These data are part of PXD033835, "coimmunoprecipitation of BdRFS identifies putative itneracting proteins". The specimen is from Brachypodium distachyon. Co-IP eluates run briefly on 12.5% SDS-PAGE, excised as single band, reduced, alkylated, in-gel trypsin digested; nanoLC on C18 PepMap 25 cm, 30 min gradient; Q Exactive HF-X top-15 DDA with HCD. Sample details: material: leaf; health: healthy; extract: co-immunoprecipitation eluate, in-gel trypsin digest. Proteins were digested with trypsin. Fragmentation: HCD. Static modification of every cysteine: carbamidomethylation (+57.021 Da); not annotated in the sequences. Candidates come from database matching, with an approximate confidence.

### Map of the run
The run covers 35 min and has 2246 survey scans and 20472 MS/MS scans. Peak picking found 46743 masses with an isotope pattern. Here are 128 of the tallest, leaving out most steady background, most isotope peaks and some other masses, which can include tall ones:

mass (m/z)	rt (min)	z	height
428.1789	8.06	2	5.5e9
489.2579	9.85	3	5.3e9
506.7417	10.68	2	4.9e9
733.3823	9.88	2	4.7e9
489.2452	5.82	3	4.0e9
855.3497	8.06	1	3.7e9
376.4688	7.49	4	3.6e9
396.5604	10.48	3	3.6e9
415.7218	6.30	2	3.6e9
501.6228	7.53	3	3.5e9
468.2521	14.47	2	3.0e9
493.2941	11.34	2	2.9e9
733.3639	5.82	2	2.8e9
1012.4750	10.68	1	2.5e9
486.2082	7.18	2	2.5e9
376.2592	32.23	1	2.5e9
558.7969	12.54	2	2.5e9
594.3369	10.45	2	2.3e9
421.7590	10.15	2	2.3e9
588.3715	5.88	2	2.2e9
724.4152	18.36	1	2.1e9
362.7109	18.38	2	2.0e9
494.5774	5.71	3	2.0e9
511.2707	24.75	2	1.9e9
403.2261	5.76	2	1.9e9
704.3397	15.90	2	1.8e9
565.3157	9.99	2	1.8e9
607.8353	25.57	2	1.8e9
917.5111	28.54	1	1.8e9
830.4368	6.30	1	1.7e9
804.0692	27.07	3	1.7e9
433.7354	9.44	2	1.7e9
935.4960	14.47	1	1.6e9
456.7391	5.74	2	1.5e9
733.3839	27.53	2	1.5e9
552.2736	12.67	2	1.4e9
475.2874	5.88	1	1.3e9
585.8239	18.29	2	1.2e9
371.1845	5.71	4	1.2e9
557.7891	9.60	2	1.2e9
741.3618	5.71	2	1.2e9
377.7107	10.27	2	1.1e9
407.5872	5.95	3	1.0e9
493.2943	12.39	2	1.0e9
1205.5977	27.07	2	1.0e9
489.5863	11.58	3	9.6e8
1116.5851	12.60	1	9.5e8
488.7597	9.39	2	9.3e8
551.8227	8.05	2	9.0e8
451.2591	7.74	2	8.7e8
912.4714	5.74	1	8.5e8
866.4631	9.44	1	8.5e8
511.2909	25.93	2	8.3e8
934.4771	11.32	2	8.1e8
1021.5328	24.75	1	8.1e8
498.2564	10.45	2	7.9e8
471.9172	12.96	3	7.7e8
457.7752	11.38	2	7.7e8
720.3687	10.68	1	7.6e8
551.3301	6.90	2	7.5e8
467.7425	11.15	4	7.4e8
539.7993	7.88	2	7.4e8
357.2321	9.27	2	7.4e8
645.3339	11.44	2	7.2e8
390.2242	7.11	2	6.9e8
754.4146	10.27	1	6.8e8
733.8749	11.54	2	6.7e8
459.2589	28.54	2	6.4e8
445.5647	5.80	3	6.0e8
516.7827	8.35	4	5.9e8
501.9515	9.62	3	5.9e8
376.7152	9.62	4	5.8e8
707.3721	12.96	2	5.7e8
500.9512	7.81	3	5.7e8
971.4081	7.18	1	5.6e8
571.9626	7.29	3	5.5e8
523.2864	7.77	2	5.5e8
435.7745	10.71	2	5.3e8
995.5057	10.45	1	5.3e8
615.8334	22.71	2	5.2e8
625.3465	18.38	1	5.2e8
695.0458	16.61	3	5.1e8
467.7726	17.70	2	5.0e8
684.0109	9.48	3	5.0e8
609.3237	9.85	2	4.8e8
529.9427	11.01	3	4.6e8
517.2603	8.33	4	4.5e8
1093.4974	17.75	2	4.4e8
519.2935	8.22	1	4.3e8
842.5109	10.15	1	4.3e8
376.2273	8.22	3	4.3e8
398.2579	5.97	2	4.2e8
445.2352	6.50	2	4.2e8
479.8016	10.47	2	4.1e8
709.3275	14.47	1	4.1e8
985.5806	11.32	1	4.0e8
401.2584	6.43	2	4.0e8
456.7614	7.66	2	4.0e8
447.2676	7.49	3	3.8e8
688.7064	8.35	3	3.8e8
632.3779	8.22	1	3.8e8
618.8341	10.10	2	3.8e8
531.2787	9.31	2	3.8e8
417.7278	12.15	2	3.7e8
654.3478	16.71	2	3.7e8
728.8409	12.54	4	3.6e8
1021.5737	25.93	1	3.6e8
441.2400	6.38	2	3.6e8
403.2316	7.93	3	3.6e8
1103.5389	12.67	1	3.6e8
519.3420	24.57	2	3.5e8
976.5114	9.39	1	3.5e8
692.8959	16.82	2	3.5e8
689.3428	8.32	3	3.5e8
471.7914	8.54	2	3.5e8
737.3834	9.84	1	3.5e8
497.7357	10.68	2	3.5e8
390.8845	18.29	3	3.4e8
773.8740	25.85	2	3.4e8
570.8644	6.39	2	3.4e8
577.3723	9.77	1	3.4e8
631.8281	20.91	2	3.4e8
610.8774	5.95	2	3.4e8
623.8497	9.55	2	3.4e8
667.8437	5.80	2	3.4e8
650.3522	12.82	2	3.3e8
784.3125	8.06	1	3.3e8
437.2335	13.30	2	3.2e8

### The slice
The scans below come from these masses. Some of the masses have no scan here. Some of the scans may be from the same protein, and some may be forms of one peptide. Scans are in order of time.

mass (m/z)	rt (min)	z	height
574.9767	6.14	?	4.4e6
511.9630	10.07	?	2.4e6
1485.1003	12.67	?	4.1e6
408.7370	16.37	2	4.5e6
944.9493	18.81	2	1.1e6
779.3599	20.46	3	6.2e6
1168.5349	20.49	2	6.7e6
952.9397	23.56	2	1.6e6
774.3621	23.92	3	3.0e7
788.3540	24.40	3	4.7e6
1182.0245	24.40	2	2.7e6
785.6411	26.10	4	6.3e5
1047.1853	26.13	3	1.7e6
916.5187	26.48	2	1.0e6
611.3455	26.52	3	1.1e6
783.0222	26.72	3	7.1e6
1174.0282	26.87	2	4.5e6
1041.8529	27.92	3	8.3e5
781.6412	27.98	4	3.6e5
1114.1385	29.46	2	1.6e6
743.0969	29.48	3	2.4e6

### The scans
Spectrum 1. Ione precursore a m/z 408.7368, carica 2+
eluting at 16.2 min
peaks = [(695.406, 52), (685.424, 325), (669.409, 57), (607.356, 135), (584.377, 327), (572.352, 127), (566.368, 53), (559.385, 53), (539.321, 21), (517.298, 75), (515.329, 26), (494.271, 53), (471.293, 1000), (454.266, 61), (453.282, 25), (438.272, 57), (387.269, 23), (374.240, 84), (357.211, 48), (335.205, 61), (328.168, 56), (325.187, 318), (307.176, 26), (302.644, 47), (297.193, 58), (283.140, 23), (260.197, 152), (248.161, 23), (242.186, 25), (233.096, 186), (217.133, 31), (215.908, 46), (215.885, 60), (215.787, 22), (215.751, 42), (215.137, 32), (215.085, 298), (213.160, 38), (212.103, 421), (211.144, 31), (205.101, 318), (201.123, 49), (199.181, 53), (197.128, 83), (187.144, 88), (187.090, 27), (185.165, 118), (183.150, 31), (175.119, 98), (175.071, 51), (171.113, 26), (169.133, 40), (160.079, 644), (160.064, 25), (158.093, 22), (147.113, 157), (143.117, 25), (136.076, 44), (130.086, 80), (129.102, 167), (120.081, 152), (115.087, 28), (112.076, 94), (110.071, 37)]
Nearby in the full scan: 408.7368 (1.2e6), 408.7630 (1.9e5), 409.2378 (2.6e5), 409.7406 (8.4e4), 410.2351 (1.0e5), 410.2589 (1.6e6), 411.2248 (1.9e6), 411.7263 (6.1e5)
Marked peaks: {"y1-18": 129.10, "y1-17": 130.09, "y1": 147.11, "int(LP-28)": 183.15, "int(TL-28)": 187.14, "int(TL-18)": 197.13, "a2": 205.10, "int(LP)": 211.14, "int(PN)": 212.10, "b2-18": 215.09, "int(TL)": 215.14, "b2": 233.10, "y2-18": 242.19, "y2": 260.20, "int(LPN)": 325.19, "b3-18": 328.17, "y3-17": 357.21, "y3": 374.24, "int(LPNI)": 438.27, "y4-18": 453.28, "y4-17": 454.27, "y4": 471.29, "y5": 584.38, "y6": 685.42}
Top hit: MTLPNIK
ID confidence: 99%

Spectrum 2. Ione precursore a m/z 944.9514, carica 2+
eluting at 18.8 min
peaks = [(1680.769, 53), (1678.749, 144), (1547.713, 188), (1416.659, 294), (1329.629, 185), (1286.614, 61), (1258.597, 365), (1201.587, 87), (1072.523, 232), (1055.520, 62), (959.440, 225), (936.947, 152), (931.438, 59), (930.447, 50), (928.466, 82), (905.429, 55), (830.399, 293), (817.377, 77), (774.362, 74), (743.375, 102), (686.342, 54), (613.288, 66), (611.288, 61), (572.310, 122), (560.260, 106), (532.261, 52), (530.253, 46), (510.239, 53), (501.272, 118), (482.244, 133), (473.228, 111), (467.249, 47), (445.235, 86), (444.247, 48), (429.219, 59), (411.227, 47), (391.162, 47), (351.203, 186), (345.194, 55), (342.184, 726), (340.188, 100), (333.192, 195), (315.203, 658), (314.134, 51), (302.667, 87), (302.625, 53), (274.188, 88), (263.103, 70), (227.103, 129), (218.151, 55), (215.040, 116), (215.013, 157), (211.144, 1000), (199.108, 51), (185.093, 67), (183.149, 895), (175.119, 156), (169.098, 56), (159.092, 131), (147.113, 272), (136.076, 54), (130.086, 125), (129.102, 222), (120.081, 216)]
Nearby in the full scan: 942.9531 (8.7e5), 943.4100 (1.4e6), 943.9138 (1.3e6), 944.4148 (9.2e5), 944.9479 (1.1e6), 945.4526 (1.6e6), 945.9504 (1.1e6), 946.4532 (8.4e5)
Marked peaks: {"y1-18": 129.10, "y1-17": 130.09, "y1": 147.11, "int(PA)": 169.10, "a2": 183.15, "int(EP-28)": 199.11, "b2": 211.14, "y2": 218.15, "int(EP)": 227.10, "y3": 315.20, "b3": 342.18, "y4": 444.25, "a4": 445.24, "b4": 473.23, "y5": 501.27, "a5": 532.26, "b5": 560.26, "y6": 572.31, "b6-18": 613.29, "y7": 686.34, "y8": 743.38, "y16^2": 774.36, "y9": 830.40, "b9": 930.45, "y10": 959.44, "y11-17": 1055.52, "y11": 1072.52, "y12": 1201.59, "y13": 1258.60, "y14": 1329.63, "y15": 1416.66, "y16": 1547.71, "y17": 1678.75}
Top hit: PIMMSAGELESGNAGEPAK
ID confidence: 99%

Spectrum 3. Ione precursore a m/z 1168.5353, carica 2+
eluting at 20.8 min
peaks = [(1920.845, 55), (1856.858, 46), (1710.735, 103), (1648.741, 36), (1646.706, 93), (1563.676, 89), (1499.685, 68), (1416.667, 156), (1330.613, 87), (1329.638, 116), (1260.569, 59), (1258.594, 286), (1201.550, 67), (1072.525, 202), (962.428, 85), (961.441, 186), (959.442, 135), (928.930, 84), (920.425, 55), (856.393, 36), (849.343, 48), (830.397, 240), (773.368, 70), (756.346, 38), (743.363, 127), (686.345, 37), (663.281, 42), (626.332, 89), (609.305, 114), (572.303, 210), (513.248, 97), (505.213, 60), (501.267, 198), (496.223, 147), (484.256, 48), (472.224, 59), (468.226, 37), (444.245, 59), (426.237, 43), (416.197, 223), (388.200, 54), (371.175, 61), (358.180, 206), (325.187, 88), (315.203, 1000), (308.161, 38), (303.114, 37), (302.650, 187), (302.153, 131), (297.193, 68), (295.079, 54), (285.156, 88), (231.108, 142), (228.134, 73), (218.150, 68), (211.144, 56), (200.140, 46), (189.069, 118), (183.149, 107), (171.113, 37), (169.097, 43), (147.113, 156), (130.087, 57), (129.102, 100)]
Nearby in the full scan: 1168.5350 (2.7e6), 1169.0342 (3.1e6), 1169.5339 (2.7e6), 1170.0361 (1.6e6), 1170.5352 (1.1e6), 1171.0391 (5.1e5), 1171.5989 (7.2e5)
Against scan 2, the neutral mass is about 447.17 Da heavier. The peaks in common include that scan's y7, y8, y9, y10, y11, y13, y14 and y15.
Marked peaks: {"y1-18": 129.10, "y1-17": 130.09, "y1": 147.11, "int(PA)": 169.10, "int(GI)": 171.11, "int(PI-28)": 183.15, "b2": 189.07, "y2-18": 200.14, "int(PI)": 211.14, "y2": 218.15, "int(IN)": 228.13, "int(GIN)": 285.16, "int(M(ox)M(ox))": 295.08, "y3-18": 297.19, "b3": 302.15, "y3": 315.20, "int(INP)": 325.19, "int(PIM(ox))": 358.18, "a4": 388.20, "b4": 416.20, "y4-18": 426.24, "y4": 444.25, "int(NPIM(ox))": 472.22, "b5-17": 496.22, "y5": 501.27, "int(PIM(ox)M(ox))": 505.21, "b5": 513.25, "y6": 572.30, "b6-17": 609.31, "b6": 626.33, "int(PIM(ox)M(ox)SA)": 663.28, "y7": 686.35, "y8": 743.36, "b7-17": 756.35, "b7": 773.37, "y9": 830.40, "y10": 959.44, "y11": 1072.53, "y13": 1258.59, "y14": 1329.64, "y15": 1416.67, "y16": 1563.68, "y17": 1710.74, "y19-64": 1856.86, "y19": 1920.85}
Top hit: MGINPIM(ox)M(ox)SAGELESGNAGEPAK
ID confidence: 99%

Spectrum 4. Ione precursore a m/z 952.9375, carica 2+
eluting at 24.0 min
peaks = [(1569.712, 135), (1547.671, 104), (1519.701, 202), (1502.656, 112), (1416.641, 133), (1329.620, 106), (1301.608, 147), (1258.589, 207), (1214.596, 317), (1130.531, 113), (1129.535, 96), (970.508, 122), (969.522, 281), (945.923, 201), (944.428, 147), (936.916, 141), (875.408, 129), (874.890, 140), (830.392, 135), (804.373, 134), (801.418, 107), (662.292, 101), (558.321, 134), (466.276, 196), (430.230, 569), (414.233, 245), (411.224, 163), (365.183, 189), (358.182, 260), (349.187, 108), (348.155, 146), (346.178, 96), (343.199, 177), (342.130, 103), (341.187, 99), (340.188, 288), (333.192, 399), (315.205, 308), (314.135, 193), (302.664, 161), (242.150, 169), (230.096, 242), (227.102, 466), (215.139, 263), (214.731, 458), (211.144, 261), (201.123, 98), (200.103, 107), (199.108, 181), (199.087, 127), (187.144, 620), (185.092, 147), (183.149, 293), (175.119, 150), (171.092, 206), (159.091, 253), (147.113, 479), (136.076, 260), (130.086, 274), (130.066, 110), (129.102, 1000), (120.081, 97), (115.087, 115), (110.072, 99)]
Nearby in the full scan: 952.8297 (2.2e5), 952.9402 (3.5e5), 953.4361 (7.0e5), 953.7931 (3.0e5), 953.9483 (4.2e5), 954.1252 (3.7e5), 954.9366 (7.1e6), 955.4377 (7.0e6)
Against scan 2, the neutral mass is about 15.97 Da heavier. The peaks in common include that scan's b2, y1, y3, y9, y13, y14 and y15.
Marked peaks: {"y1-18": 129.10, "y1-17": 130.09, "y1": 147.11, "a2": 183.15, "y2-17": 201.12, "b2": 211.14, "y3": 315.21, "b3": 358.18, "y9": 830.39, "prec-17^2": 944.43, "y13": 1258.59, "y14": 1329.62, "y15": 1416.64, "y16": 1547.67}
Top hit: PIM(ox)MSAGELESGNAGEPAK
ID confidence: 65%
Could also be: PIMM(ox)SAGELESGNAGEPAK (10%)
These differ only in where the modification sits.

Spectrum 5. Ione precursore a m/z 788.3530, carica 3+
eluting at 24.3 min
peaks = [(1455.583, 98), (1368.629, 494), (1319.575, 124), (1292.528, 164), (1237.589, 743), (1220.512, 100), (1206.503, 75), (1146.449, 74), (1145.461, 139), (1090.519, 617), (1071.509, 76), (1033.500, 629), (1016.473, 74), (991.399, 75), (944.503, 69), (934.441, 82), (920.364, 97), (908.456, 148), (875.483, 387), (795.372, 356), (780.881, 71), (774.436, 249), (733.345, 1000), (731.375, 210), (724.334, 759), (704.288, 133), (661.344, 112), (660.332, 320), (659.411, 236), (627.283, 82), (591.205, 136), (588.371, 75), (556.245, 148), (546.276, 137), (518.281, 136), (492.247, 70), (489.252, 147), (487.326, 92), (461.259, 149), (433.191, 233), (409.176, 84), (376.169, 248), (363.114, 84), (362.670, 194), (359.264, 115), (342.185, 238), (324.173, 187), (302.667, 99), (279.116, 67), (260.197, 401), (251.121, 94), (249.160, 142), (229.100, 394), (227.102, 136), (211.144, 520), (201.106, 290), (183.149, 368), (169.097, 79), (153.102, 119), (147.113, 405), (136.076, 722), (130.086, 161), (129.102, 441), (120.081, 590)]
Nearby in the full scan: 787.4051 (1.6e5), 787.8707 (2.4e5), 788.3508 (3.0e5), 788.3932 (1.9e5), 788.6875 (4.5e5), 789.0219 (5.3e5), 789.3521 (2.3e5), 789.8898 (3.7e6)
Marked peaks: {"F immonium": 120.08, "y1-18": 129.10, "y1-17": 130.09, "Y immonium": 136.08, "y1": 147.11, "y6^2": 362.67, "y3": 409.18, "y4-64": 492.25, "y4": 556.25, "y5": 627.28, "y6-64": 660.33, "y6": 724.33, "y7-64": 731.38, "y7": 795.37, "y8": 908.46, "b10": 1145.46, "b11": 1292.53, "b12": 1455.58}
Top hit: KYDFDNTM(ox)GGFYIAPAFM(ox)DK
ID confidence: 90%

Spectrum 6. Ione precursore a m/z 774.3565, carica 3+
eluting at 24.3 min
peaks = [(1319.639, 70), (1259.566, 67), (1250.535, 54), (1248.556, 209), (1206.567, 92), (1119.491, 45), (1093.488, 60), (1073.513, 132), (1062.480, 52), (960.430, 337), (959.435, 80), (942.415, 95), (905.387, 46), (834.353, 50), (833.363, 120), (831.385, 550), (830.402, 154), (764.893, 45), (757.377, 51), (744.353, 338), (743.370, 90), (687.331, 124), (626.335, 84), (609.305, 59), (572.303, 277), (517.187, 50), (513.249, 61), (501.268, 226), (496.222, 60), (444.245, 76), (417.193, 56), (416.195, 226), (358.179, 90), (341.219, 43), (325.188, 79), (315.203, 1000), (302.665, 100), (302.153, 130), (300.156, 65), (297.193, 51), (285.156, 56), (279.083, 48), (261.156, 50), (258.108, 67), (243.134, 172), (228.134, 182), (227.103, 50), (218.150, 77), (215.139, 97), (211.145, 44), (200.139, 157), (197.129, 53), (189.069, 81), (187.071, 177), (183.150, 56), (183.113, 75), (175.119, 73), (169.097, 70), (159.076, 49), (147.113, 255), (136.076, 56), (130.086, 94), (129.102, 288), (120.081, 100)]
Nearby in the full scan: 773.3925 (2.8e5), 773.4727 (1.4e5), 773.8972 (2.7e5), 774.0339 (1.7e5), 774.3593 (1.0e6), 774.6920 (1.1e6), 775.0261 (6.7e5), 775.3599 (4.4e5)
Against scan 3, this peptide measures about 15.01 Da lighter. The peaks in common include scan 3's b5, b6, y1, y2, y3, y4, y5 and y6.
Marked peaks: {"y1-18": 129.10, "y1-17": 130.09, "y1": 147.11, "int(SA)": 159.08, "int(PA)": 169.10, "int(PI-28)": 183.15, "int(GE)": 187.07, "b2": 189.07, "y2-18": 200.14, "int(PI)": 211.15, "int(EL-28)": 215.14, "y2": 218.15, "int(EP)": 227.10, "int(IN)": 228.13, "int(EL)": 243.13, "int(AGE)": 258.11, "int(MM(ox))": 279.08, "int(GIN)": 285.16, "y3-18": 297.19, "int(GEL)": 300.16, "b3": 302.15, "y3": 315.20, "int(INP)": 325.19, "b4": 416.20, "y4": 444.25, "b5-17": 496.22, "y5": 501.27, "b5": 513.25, "y6": 572.30, "b6-17": 609.31, "b6": 626.34, "y7": 687.33, "y8": 744.35, "b7": 757.38, "y9": 831.39, "y10-18": 942.42, "y10": 960.43, "b10": 1062.48, "y11": 1073.51, "b11": 1119.49, "b12": 1248.56, "y13": 1259.57}
Top hit: MGINPIMM(ox)SAGELESGN(deam)AGEPAK
ID confidence: 90%
Could also be: MGINPIM(ox)MSAGELESGN(deam)AGEPAK (5%)
These differ only in where the modification sits.

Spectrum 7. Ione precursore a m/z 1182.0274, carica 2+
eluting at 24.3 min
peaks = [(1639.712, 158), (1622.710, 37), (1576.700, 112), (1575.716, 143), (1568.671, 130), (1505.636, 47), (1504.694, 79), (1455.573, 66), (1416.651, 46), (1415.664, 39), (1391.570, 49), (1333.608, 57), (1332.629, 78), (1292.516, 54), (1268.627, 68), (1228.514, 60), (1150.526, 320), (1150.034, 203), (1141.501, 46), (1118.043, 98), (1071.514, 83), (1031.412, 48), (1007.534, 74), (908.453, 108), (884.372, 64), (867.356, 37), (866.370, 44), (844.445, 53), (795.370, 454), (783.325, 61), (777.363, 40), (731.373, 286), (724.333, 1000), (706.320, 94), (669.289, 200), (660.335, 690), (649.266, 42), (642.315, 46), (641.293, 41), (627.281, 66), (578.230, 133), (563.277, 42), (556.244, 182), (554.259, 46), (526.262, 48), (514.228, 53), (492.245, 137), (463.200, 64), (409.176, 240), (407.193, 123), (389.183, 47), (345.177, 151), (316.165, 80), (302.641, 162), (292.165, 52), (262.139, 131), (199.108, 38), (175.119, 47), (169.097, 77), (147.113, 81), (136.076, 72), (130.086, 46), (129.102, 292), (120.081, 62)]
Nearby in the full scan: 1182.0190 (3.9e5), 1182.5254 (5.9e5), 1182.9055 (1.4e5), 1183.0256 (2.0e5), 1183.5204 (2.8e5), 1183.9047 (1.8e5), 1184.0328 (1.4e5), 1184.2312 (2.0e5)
Same neutral mass as scan 5, at another charge and at about the same time. The peaks in common include scan 5's b12, y1, y3, y4, y5, y6, y7 and y8.
Marked peaks: {"F immonium": 120.08, "y1-18": 129.10, "y1-17": 130.09, "Y immonium": 136.08, "y1": 147.11, "int(AP)": 169.10, "y2": 262.14, "b2": 292.17, "int(PAF)": 316.17, "y3-64": 345.18, "b3-18": 389.18, "b3": 407.19, "y3": 409.18, "int(PAFM(ox))": 463.20, "y4-64": 492.25, "a4": 526.26, "b4": 554.26, "y4": 556.24, "int(PAFM(ox)D)": 578.23, "y5": 627.28, "a5": 641.29, "y6-64": 660.34, "b5": 669.29, "y6-18": 706.32, "y6": 724.33, "y7-64": 731.37, "y7-18": 777.36, "b6": 783.33, "y7": 795.37, "b7-18": 866.37, "b7-17": 867.36, "b7": 884.37, "y8": 908.45, "b8": 1031.41, "y9": 1071.51, "y12-64": 1268.63, "b11": 1292.52, "y12": 1332.63, "y13-64": 1415.66, "b12": 1455.57, "b13": 1568.67, "b14-64": 1575.72, "b14": 1639.71}
Top hit: KYDFDNTM(ox)GGFYIAPAFM(ox)DK
ID confidence: 99%

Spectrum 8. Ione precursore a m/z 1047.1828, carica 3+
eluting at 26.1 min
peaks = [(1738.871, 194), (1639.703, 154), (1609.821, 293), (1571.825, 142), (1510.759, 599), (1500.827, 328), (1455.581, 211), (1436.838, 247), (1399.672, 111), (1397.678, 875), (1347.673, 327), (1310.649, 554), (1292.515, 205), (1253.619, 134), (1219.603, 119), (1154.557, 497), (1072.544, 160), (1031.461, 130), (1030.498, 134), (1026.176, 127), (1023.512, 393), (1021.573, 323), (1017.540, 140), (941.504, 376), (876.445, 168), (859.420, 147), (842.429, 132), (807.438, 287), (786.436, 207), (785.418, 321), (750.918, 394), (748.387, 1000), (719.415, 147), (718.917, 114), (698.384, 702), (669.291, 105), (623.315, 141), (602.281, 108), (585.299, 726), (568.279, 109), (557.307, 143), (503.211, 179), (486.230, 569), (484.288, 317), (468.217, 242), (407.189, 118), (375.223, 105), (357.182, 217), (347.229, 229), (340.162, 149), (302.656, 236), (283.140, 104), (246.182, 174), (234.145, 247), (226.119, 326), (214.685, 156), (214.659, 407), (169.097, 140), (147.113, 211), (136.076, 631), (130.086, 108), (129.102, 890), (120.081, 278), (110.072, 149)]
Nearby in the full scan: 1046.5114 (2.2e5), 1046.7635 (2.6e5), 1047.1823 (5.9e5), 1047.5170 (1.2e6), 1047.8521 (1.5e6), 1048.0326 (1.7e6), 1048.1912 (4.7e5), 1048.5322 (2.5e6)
Against scan 7, this peptide measures about 776.49 Da heavier. Shared peaks include that scan's b3, b5, b11, b12, b14 and y1. Shifted by that mass: scan 7's y6 to 1500.83 (y13 here).
Marked peaks: {"H immonium": 110.07, "F immonium": 120.08, "y1-18": 129.10, "y1-17": 130.09, "Y immonium": 136.08, "y1": 147.11, "y2": 234.15, "y3": 347.23, "b3": 407.19, "y4": 484.29, "b5": 669.29, "y13-64^2": 718.92, "y13-64^2 13C": 719.42, "y13^2": 750.92, "y14^2": 786.44, "y18-18^2": 1017.54, "b11": 1292.52, "b12": 1455.58, "y13": 1500.83, "b14": 1639.70}
Top hit: KYDFDNTM(ox)GGFYIAPAFM(ox)DKLVVHLSK
ID confidence: 90%
Likely interfering peptide: GGNKEVLSGVMFQPFEEVK (2+), giving y2 246.18, y3 375.22, b5 486.23, b6 585.30, b7 698.38, y6 748.39, b8 785.42, y7 876.45, b10 941.50, y8 1023.51, b11 1072.54, y9 1154.56, y10 1253.62, y11 1310.65, b13 1347.67, y12 1397.68, y13 1510.76, y14 1609.82, y15 1738.87

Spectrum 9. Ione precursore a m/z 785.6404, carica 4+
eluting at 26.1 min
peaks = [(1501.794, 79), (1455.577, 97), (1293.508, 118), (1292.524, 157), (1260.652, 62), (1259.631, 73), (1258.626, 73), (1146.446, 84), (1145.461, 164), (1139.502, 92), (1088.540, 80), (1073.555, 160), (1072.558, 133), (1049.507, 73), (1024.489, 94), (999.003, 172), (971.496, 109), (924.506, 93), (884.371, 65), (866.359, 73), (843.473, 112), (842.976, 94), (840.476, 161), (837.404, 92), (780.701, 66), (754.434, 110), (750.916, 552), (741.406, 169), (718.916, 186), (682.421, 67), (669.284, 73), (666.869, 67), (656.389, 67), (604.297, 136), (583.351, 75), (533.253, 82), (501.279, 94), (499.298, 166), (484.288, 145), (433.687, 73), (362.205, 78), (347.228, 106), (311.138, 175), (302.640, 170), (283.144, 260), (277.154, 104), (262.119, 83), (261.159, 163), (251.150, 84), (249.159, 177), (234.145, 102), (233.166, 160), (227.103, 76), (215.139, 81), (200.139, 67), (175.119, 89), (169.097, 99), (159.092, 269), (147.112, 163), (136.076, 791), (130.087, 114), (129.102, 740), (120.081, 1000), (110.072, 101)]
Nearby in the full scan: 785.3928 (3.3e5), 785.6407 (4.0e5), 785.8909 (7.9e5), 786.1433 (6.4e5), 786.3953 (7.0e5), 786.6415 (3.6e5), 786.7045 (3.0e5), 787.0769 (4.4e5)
The same neutral mass as scan 8, at another charge and at about the same time. Shared peaks include scan 8's b5, b11, b12, y1, y2, y3, y4 and y13^2.
Marked peaks: {"H immonium": 110.07, "F immonium": 120.08, "y1-18": 129.10, "y1-17": 130.09, "Y immonium": 136.08, "y1": 147.11, "int(AP)": 169.10, "y2": 234.15, "int(YI-28)": 249.16, "int(HL)": 251.15, "int(GGF)": 262.12, "int(YI)": 277.15, "int(FY-28)": 283.14, "int(FY)": 311.14, "y3": 347.23, "b7-18^2": 433.69, "y4": 484.29, "y5": 583.35, "y11^2": 666.87, "b5": 669.28, "y6": 682.42, "y13-64^2": 718.92, "y13^2": 750.92, "y15^2": 842.98, "y15^2 13C": 843.47, "b7-18": 866.36, "b7": 884.37, "y16^2": 924.51, "b10": 1145.46, "b11": 1292.52, "b12": 1455.58}
Top hit: KYDFDNTM(ox)GGFYIAPAFM(ox)DKLVVHLSK
ID confidence: 99%

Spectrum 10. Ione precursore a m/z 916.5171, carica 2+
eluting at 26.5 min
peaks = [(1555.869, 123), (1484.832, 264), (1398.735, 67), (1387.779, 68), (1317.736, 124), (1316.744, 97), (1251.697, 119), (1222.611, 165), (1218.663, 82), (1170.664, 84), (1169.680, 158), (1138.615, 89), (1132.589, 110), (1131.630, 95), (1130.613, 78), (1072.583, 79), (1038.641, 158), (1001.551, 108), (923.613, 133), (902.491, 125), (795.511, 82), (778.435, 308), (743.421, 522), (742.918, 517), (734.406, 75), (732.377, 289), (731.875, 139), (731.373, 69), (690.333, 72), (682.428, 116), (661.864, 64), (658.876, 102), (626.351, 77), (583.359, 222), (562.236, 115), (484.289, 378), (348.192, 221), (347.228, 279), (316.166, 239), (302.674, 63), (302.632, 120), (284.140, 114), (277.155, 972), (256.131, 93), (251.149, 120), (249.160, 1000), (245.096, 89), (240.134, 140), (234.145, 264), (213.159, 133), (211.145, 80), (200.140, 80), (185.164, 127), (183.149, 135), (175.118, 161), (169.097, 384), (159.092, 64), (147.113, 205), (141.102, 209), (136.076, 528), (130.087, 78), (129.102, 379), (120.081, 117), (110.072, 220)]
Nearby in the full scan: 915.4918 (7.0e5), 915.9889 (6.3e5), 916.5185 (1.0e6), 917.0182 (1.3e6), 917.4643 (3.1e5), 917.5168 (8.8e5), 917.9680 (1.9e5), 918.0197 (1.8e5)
Against scan 8, the neutral mass is about 1307.51 Da lighter. Shared peaks include scan 8's y1, y2, y3 and y4.
Marked peaks: {"H immonium": 110.07, "F immonium": 120.08, "y1-18": 129.10, "y1-17": 130.09, "Y immonium": 136.08, "int(AP-28)": 141.10, "y1": 147.11, "int(AP)": 169.10, "int(LV-28)": 185.16, "int(LV)": 213.16, "y2": 234.15, "int(APA)": 240.13, "a2": 249.16, "int(HL)": 251.15, "b2": 277.16, "int(PAF)": 316.17, "y3": 347.23, "b3": 348.19, "y4": 484.29, "int(PAFMD)": 562.24, "y5": 583.36, "y11^2": 658.88, "y6": 682.43, "int(PAFMDK)": 690.33, "b13-18^2": 734.41, "y13^2": 742.92, "y13^2 13C": 743.42, "y14^2": 778.44, "y7": 795.51, "y8": 923.61, "y9": 1038.64, "b10-18": 1132.59, "y10": 1169.68, "y11": 1316.74, "y11 13C": 1317.74, "y12": 1387.78, "y13": 1484.83, "y14": 1555.87}
Top hit: YIAPAFMDKLVVHLSK
ID confidence: 99%

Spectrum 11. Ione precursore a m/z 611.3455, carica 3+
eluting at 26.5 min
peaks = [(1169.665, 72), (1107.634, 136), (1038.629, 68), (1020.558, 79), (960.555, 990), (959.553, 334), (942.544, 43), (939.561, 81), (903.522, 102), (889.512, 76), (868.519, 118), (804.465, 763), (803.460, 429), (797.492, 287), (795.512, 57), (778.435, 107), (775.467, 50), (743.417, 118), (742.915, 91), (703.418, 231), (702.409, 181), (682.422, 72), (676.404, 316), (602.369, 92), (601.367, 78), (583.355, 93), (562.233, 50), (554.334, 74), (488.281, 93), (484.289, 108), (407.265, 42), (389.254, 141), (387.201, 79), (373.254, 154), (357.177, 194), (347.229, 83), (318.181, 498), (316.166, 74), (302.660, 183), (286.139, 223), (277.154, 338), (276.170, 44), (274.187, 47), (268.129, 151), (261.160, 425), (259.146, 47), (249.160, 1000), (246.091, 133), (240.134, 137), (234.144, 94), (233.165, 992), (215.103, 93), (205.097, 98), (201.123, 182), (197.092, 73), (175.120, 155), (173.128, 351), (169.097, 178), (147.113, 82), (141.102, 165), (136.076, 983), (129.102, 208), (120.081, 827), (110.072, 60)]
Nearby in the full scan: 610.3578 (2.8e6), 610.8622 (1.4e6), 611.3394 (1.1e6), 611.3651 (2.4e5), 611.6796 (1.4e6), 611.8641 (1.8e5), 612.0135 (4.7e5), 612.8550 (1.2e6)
Same neutral mass as scan 10, at another charge and at about the same time. Recurring here: that scan's y4, y5, y6, y7, y9, y10, y13^2 and y14^2.
Marked peaks: {"H immonium": 110.07, "F immonium": 120.08, "y1-18": 129.10, "Y immonium": 136.08, "y1": 147.11, "y2": 234.14, "int(APA)": 240.13, "a2": 249.16, "b2-18": 259.15, "b2": 277.15, "int(PAF)": 316.17, "y3": 347.23, "int(APAF)": 387.20, "y7-18^2": 389.25, "y4": 484.29, "int(PAFMD)": 562.23, "y5": 583.36, "y6": 682.42, "y13^2": 742.92, "y13^2 13C": 743.42, "y14^2": 778.44, "y7": 795.51, "y9": 1038.63, "y10": 1169.67}
Top hit: YIAPAFMDKLVVHLSK
ID confidence: 99%

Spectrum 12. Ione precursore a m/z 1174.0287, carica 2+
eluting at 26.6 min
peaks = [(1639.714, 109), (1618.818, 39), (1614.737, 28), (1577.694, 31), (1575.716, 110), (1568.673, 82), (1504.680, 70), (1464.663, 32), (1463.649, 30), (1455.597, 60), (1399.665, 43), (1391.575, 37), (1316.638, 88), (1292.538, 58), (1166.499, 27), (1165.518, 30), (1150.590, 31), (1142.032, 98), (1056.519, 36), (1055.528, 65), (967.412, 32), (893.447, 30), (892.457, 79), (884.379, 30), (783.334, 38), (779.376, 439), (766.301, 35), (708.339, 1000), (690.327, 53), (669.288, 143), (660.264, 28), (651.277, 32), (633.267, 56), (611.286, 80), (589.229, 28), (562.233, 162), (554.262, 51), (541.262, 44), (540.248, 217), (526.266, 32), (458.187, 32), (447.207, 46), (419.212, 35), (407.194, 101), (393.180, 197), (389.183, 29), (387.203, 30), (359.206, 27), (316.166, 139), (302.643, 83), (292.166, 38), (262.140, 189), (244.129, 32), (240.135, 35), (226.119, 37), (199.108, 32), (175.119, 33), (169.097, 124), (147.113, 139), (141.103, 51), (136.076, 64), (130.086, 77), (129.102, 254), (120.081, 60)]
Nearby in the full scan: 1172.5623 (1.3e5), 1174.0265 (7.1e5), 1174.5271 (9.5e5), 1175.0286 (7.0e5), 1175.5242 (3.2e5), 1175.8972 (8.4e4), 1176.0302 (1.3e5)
Against scan 5, this peptide measures about 15.99 Da lighter. Shared peaks include that scan's b11, b12 and y1. Shifted by that mass: scan 5's y3 to 393.18, y4 to 540.25, y5 to 611.29, y6 to 708.34, y7 to 779.38.
Marked peaks: {"F immonium": 120.08, "y1-18": 129.10, "y1-17": 130.09, "Y immonium": 136.08, "int(AP-28)": 141.10, "y1": 147.11, "int(AP)": 169.10, "int(APA)": 240.14, "y2-18": 244.13, "y2": 262.14, "b2": 292.17, "int(PAF)": 316.17, "int(APAF)": 387.20, "b3-18": 389.18, "y3": 393.18, "b3": 407.19, "int(PAFM)": 447.21, "a4": 526.27, "y4": 540.25, "b4": 554.26, "int(PAFMD)": 562.23, "y5": 611.29, "b5-18": 651.28, "b5": 669.29, "y6-18": 690.33, "y6": 708.34, "b6-17": 766.30, "y7": 779.38, "b6": 783.33, "b7": 884.38, "y8": 892.46, "b8-64": 967.41, "y9": 1055.53, "prec-64^2": 1142.03, "prec-17^2": 1165.52, "b11": 1292.54, "y12": 1316.64, "y13-64": 1399.67, "b12": 1455.60, "b13-64": 1504.68, "b13": 1568.67, "b14-64": 1575.72, "b14": 1639.71}
Top hit: KYDFDNTM(ox)GGFYIAPAFMDK
ID confidence: 99%

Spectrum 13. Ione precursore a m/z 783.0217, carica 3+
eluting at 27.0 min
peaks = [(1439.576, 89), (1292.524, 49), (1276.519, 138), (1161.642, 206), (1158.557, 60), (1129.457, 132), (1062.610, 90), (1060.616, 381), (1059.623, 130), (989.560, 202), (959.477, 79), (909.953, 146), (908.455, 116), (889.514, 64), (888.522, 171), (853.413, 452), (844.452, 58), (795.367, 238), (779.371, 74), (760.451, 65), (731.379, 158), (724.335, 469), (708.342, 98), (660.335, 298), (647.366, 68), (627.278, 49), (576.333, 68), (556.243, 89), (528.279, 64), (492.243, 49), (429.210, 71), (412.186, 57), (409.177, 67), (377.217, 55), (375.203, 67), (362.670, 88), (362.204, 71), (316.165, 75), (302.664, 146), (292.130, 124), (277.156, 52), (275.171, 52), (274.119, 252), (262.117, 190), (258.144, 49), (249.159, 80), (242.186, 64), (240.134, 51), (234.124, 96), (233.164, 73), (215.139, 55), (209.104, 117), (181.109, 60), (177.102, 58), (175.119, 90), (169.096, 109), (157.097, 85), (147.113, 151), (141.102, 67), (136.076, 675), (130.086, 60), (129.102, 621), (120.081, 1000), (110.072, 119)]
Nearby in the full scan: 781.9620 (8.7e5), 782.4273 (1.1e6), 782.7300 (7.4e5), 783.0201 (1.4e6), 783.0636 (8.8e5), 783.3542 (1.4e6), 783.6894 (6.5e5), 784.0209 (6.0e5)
Against scan 5, the neutral mass is about 15.99 Da lighter. Recurring here: scan 5's y1, y3, y4, y5, y6, y6^2, y7 and y8. Moved by the same mass: scan 5's b10 to 1129.46, b11 to 1276.52, b12 to 1439.58.
Marked peaks: {"F immonium": 120.08, "y1-18": 129.10, "y1-17": 130.09, "Y immonium": 136.08, "y1": 147.11, "int(APA)": 240.13, "int(GGF)": 262.12, "int(PAF)": 316.17, "y6^2": 362.67, "y3": 409.18, "y4-64": 492.24, "y4": 556.24, "y5": 627.28, "y6-64": 660.34, "y6": 724.34, "y7": 795.37, "y8-64": 844.45, "y8": 908.46, "b10": 1129.46, "b11": 1276.52, "b12": 1439.58}
Top hit: KYDFDNTMGGFYIAPAFM(ox)DK
ID confidence: 90%

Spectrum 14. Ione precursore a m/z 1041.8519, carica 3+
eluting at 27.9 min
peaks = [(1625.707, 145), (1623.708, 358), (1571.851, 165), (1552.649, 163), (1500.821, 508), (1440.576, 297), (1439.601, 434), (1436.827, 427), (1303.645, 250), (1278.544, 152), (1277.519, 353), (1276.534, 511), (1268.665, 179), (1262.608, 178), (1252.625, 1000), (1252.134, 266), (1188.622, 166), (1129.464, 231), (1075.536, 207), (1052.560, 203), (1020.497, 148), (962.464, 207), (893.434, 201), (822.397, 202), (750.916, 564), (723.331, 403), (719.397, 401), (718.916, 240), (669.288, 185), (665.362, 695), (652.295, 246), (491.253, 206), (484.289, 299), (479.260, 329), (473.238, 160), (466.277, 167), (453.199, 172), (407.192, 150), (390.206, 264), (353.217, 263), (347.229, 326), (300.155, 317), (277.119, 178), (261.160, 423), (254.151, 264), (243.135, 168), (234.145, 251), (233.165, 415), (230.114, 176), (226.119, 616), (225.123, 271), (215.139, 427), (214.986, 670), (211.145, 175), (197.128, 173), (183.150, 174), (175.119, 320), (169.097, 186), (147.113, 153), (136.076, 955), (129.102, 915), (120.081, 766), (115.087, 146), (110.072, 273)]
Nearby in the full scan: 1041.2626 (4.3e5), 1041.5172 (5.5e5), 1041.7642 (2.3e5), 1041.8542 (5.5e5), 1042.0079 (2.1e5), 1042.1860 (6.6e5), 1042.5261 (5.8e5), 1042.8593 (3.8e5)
Relative to scan 8, the neutral mass is about 15.99 Da lighter. Recurring here: scan 8's b3, b5, y1, y2, y3, y4, y13 and y13^2. Shifted by that mass: scan 8's b11 to 1276.53, b12 to 1439.60, b14 to 1623.71.
Marked peaks: {"H immonium": 110.07, "F immonium": 120.08, "y1-18": 129.10, "Y immonium": 136.08, "y1": 147.11, "y2": 234.15, "y3": 347.23, "int(IAPA)": 353.22, "b3": 407.19, "y4-18": 466.28, "y4": 484.29, "b5": 669.29, "y13-64^2": 718.92, "y13^2": 750.92, "b10": 1129.46, "b11": 1276.53, "y13-64": 1436.83, "b12": 1439.60, "y13": 1500.82, "y14": 1571.85, "b14": 1623.71}
Top hit: KYDFDNTMGGFYIAPAFM(ox)DKLVVHLSK
ID confidence: 90%

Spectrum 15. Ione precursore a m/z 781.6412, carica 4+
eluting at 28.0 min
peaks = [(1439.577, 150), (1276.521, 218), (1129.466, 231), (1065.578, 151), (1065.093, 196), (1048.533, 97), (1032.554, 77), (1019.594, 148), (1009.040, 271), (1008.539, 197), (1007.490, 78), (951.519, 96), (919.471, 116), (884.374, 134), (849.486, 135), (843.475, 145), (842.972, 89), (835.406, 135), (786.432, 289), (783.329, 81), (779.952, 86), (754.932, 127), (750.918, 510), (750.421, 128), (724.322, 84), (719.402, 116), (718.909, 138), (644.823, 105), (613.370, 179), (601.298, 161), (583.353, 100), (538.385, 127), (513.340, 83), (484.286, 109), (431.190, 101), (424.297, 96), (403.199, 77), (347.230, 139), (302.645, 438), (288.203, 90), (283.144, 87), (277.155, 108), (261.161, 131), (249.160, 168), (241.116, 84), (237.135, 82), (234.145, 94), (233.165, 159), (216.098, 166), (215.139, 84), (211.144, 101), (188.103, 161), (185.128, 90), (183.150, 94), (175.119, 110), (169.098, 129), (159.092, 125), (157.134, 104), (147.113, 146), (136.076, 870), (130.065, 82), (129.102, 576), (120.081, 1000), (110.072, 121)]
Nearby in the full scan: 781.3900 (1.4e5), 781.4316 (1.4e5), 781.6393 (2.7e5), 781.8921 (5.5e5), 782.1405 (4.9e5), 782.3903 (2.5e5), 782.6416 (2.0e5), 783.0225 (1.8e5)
Same neutral mass as scan 14, at another charge and at about the same time. Shared peaks include that scan's b10, b11, b12, y1, y2, y3, y4 and y13^2.
Marked peaks: {"H immonium": 110.07, "F immonium": 120.08, "y1-18": 129.10, "Y immonium": 136.08, "y1": 147.11, "y2": 234.15, "y3": 347.23, "y4": 484.29, "y5": 583.35, "y13-64^2": 718.91, "y13^2": 750.92, "b6": 783.33, "y14^2": 786.43, "y15^2": 842.97, "y15^2 13C": 843.48, "b7": 884.37, "b10": 1129.47, "b11": 1276.52, "b12": 1439.58}
Top hit: KYDFDNTMGGFYIAPAFM(ox)DKLVVHLSK
ID confidence: 90%

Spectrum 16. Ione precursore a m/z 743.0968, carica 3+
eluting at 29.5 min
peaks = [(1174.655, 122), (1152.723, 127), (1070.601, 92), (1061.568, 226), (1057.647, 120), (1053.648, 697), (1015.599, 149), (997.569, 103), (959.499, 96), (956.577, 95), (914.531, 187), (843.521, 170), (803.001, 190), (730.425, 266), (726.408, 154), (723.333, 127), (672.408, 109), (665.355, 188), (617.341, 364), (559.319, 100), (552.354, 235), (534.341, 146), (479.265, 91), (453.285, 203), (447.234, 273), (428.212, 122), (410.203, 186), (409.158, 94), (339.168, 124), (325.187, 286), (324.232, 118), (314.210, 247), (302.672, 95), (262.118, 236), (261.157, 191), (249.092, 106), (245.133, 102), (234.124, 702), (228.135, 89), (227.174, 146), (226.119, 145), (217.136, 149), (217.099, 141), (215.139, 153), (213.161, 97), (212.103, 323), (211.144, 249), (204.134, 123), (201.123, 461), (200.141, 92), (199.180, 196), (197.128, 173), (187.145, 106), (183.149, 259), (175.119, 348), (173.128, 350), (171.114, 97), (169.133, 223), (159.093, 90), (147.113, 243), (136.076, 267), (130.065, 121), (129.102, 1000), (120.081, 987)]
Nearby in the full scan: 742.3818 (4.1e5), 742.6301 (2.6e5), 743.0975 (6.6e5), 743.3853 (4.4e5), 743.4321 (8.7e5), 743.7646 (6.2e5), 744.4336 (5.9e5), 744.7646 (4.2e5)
Marked peaks: {"F immonium": 120.08, "y1-18": 129.10, "y1": 147.11, "W immonium": 159.09, "y2": 204.13, "a2": 234.12, "y3": 261.16, "b2": 262.12, "int(LPN)": 325.19, "b3": 409.16, "y4": 447.23, "int(PNIK)": 453.29, "int(PNIKV)": 552.35, "y6": 617.34, "y7": 730.43, "y15^2": 803.00, "y8": 843.52, "y10": 1053.65, "y11": 1152.72}
Top hit: NFM(ox)TLPNIKVPLILGIWGGK
ID confidence: 99%

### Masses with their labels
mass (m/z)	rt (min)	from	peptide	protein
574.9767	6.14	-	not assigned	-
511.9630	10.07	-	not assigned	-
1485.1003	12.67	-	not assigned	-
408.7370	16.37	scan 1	MTLPNIK	Ribulose bisphosphate carboxylase/oxygenase activase, chloroplastic (I1IJ15)
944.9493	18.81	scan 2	PIMMSAGELESGNAGEPAK	Ribulose bisphosphate carboxylase/oxygenase activase, chloroplastic (I1IJ15)
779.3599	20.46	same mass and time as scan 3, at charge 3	MGINPIM(ox)M(ox)SAGELESGNAGEPAK	Ribulose bisphosphate carboxylase/oxygenase activase, chloroplastic (I1IJ15)
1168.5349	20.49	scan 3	MGINPIM(ox)M(ox)SAGELESGNAGEPAK	Ribulose bisphosphate carboxylase/oxygenase activase, chloroplastic (I1IJ15)
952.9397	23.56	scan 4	PIM(ox)MSAGELESGNAGEPAK (uncertain)	Ribulose bisphosphate carboxylase/oxygenase activase, chloroplastic (I1IJ15), if the peptide is right
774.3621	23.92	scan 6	MGINPIMM(ox)SAGELESGN(deam)AGEPAK (site uncertain)	Ribulose bisphosphate carboxylase/oxygenase activase, chloroplastic (I1IJ15)
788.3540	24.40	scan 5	KYDFDNTM(ox)GGFYIAPAFM(ox)DK	Ribulose bisphosphate carboxylase/oxygenase activase, chloroplastic (I1IJ15)
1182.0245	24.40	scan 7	KYDFDNTM(ox)GGFYIAPAFM(ox)DK	Ribulose bisphosphate carboxylase/oxygenase activase, chloroplastic (I1IJ15)
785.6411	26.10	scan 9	KYDFDNTM(ox)GGFYIAPAFM(ox)DKLVVHLSK	Ribulose bisphosphate carboxylase/oxygenase activase, chloroplastic (I1IJ15)
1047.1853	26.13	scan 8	KYDFDNTM(ox)GGFYIAPAFM(ox)DKLVVHLSK	Ribulose bisphosphate carboxylase/oxygenase activase, chloroplastic (I1IJ15)
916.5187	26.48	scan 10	YIAPAFMDKLVVHLSK	Ribulose bisphosphate carboxylase/oxygenase activase, chloroplastic (I1IJ15)
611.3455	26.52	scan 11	YIAPAFMDKLVVHLSK	Ribulose bisphosphate carboxylase/oxygenase activase, chloroplastic (I1IJ15)
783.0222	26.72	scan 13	KYDFDNTMGGFYIAPAFM(ox)DK	Ribulose bisphosphate carboxylase/oxygenase activase, chloroplastic (I1IJ15)
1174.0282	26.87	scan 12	KYDFDNTM(ox)GGFYIAPAFMDK	Ribulose bisphosphate carboxylase/oxygenase activase, chloroplastic (I1IJ15)
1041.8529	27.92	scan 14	KYDFDNTMGGFYIAPAFM(ox)DKLVVHLSK	Ribulose bisphosphate carboxylase/oxygenase activase, chloroplastic (I1IJ15)
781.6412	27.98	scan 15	KYDFDNTMGGFYIAPAFM(ox)DKLVVHLSK	Ribulose bisphosphate carboxylase/oxygenase activase, chloroplastic (I1IJ15)
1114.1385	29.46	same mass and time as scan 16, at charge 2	NFM(ox)TLPNIKVPLILGIWGGK	Ribulose bisphosphate carboxylase/oxygenase activase, chloroplastic (I1IJ15)
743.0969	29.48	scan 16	NFM(ox)TLPNIKVPLILGIWGGK	Ribulose bisphosphate carboxylase/oxygenase activase, chloroplastic (I1IJ15)

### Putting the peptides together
- Scans 1, 2, 3, 5, 6, 7, 8, 9, 10, 11, 12, 13, 14, 15 and 16: 7 peptides of Ribulose bisphosphate carboxylase/oxygenase activase, chloroplastic (LOC100836073, I1IJ15). These scans cover residues 112-158 and 173-195 of its 465 residues. Scan 4 may belong here too.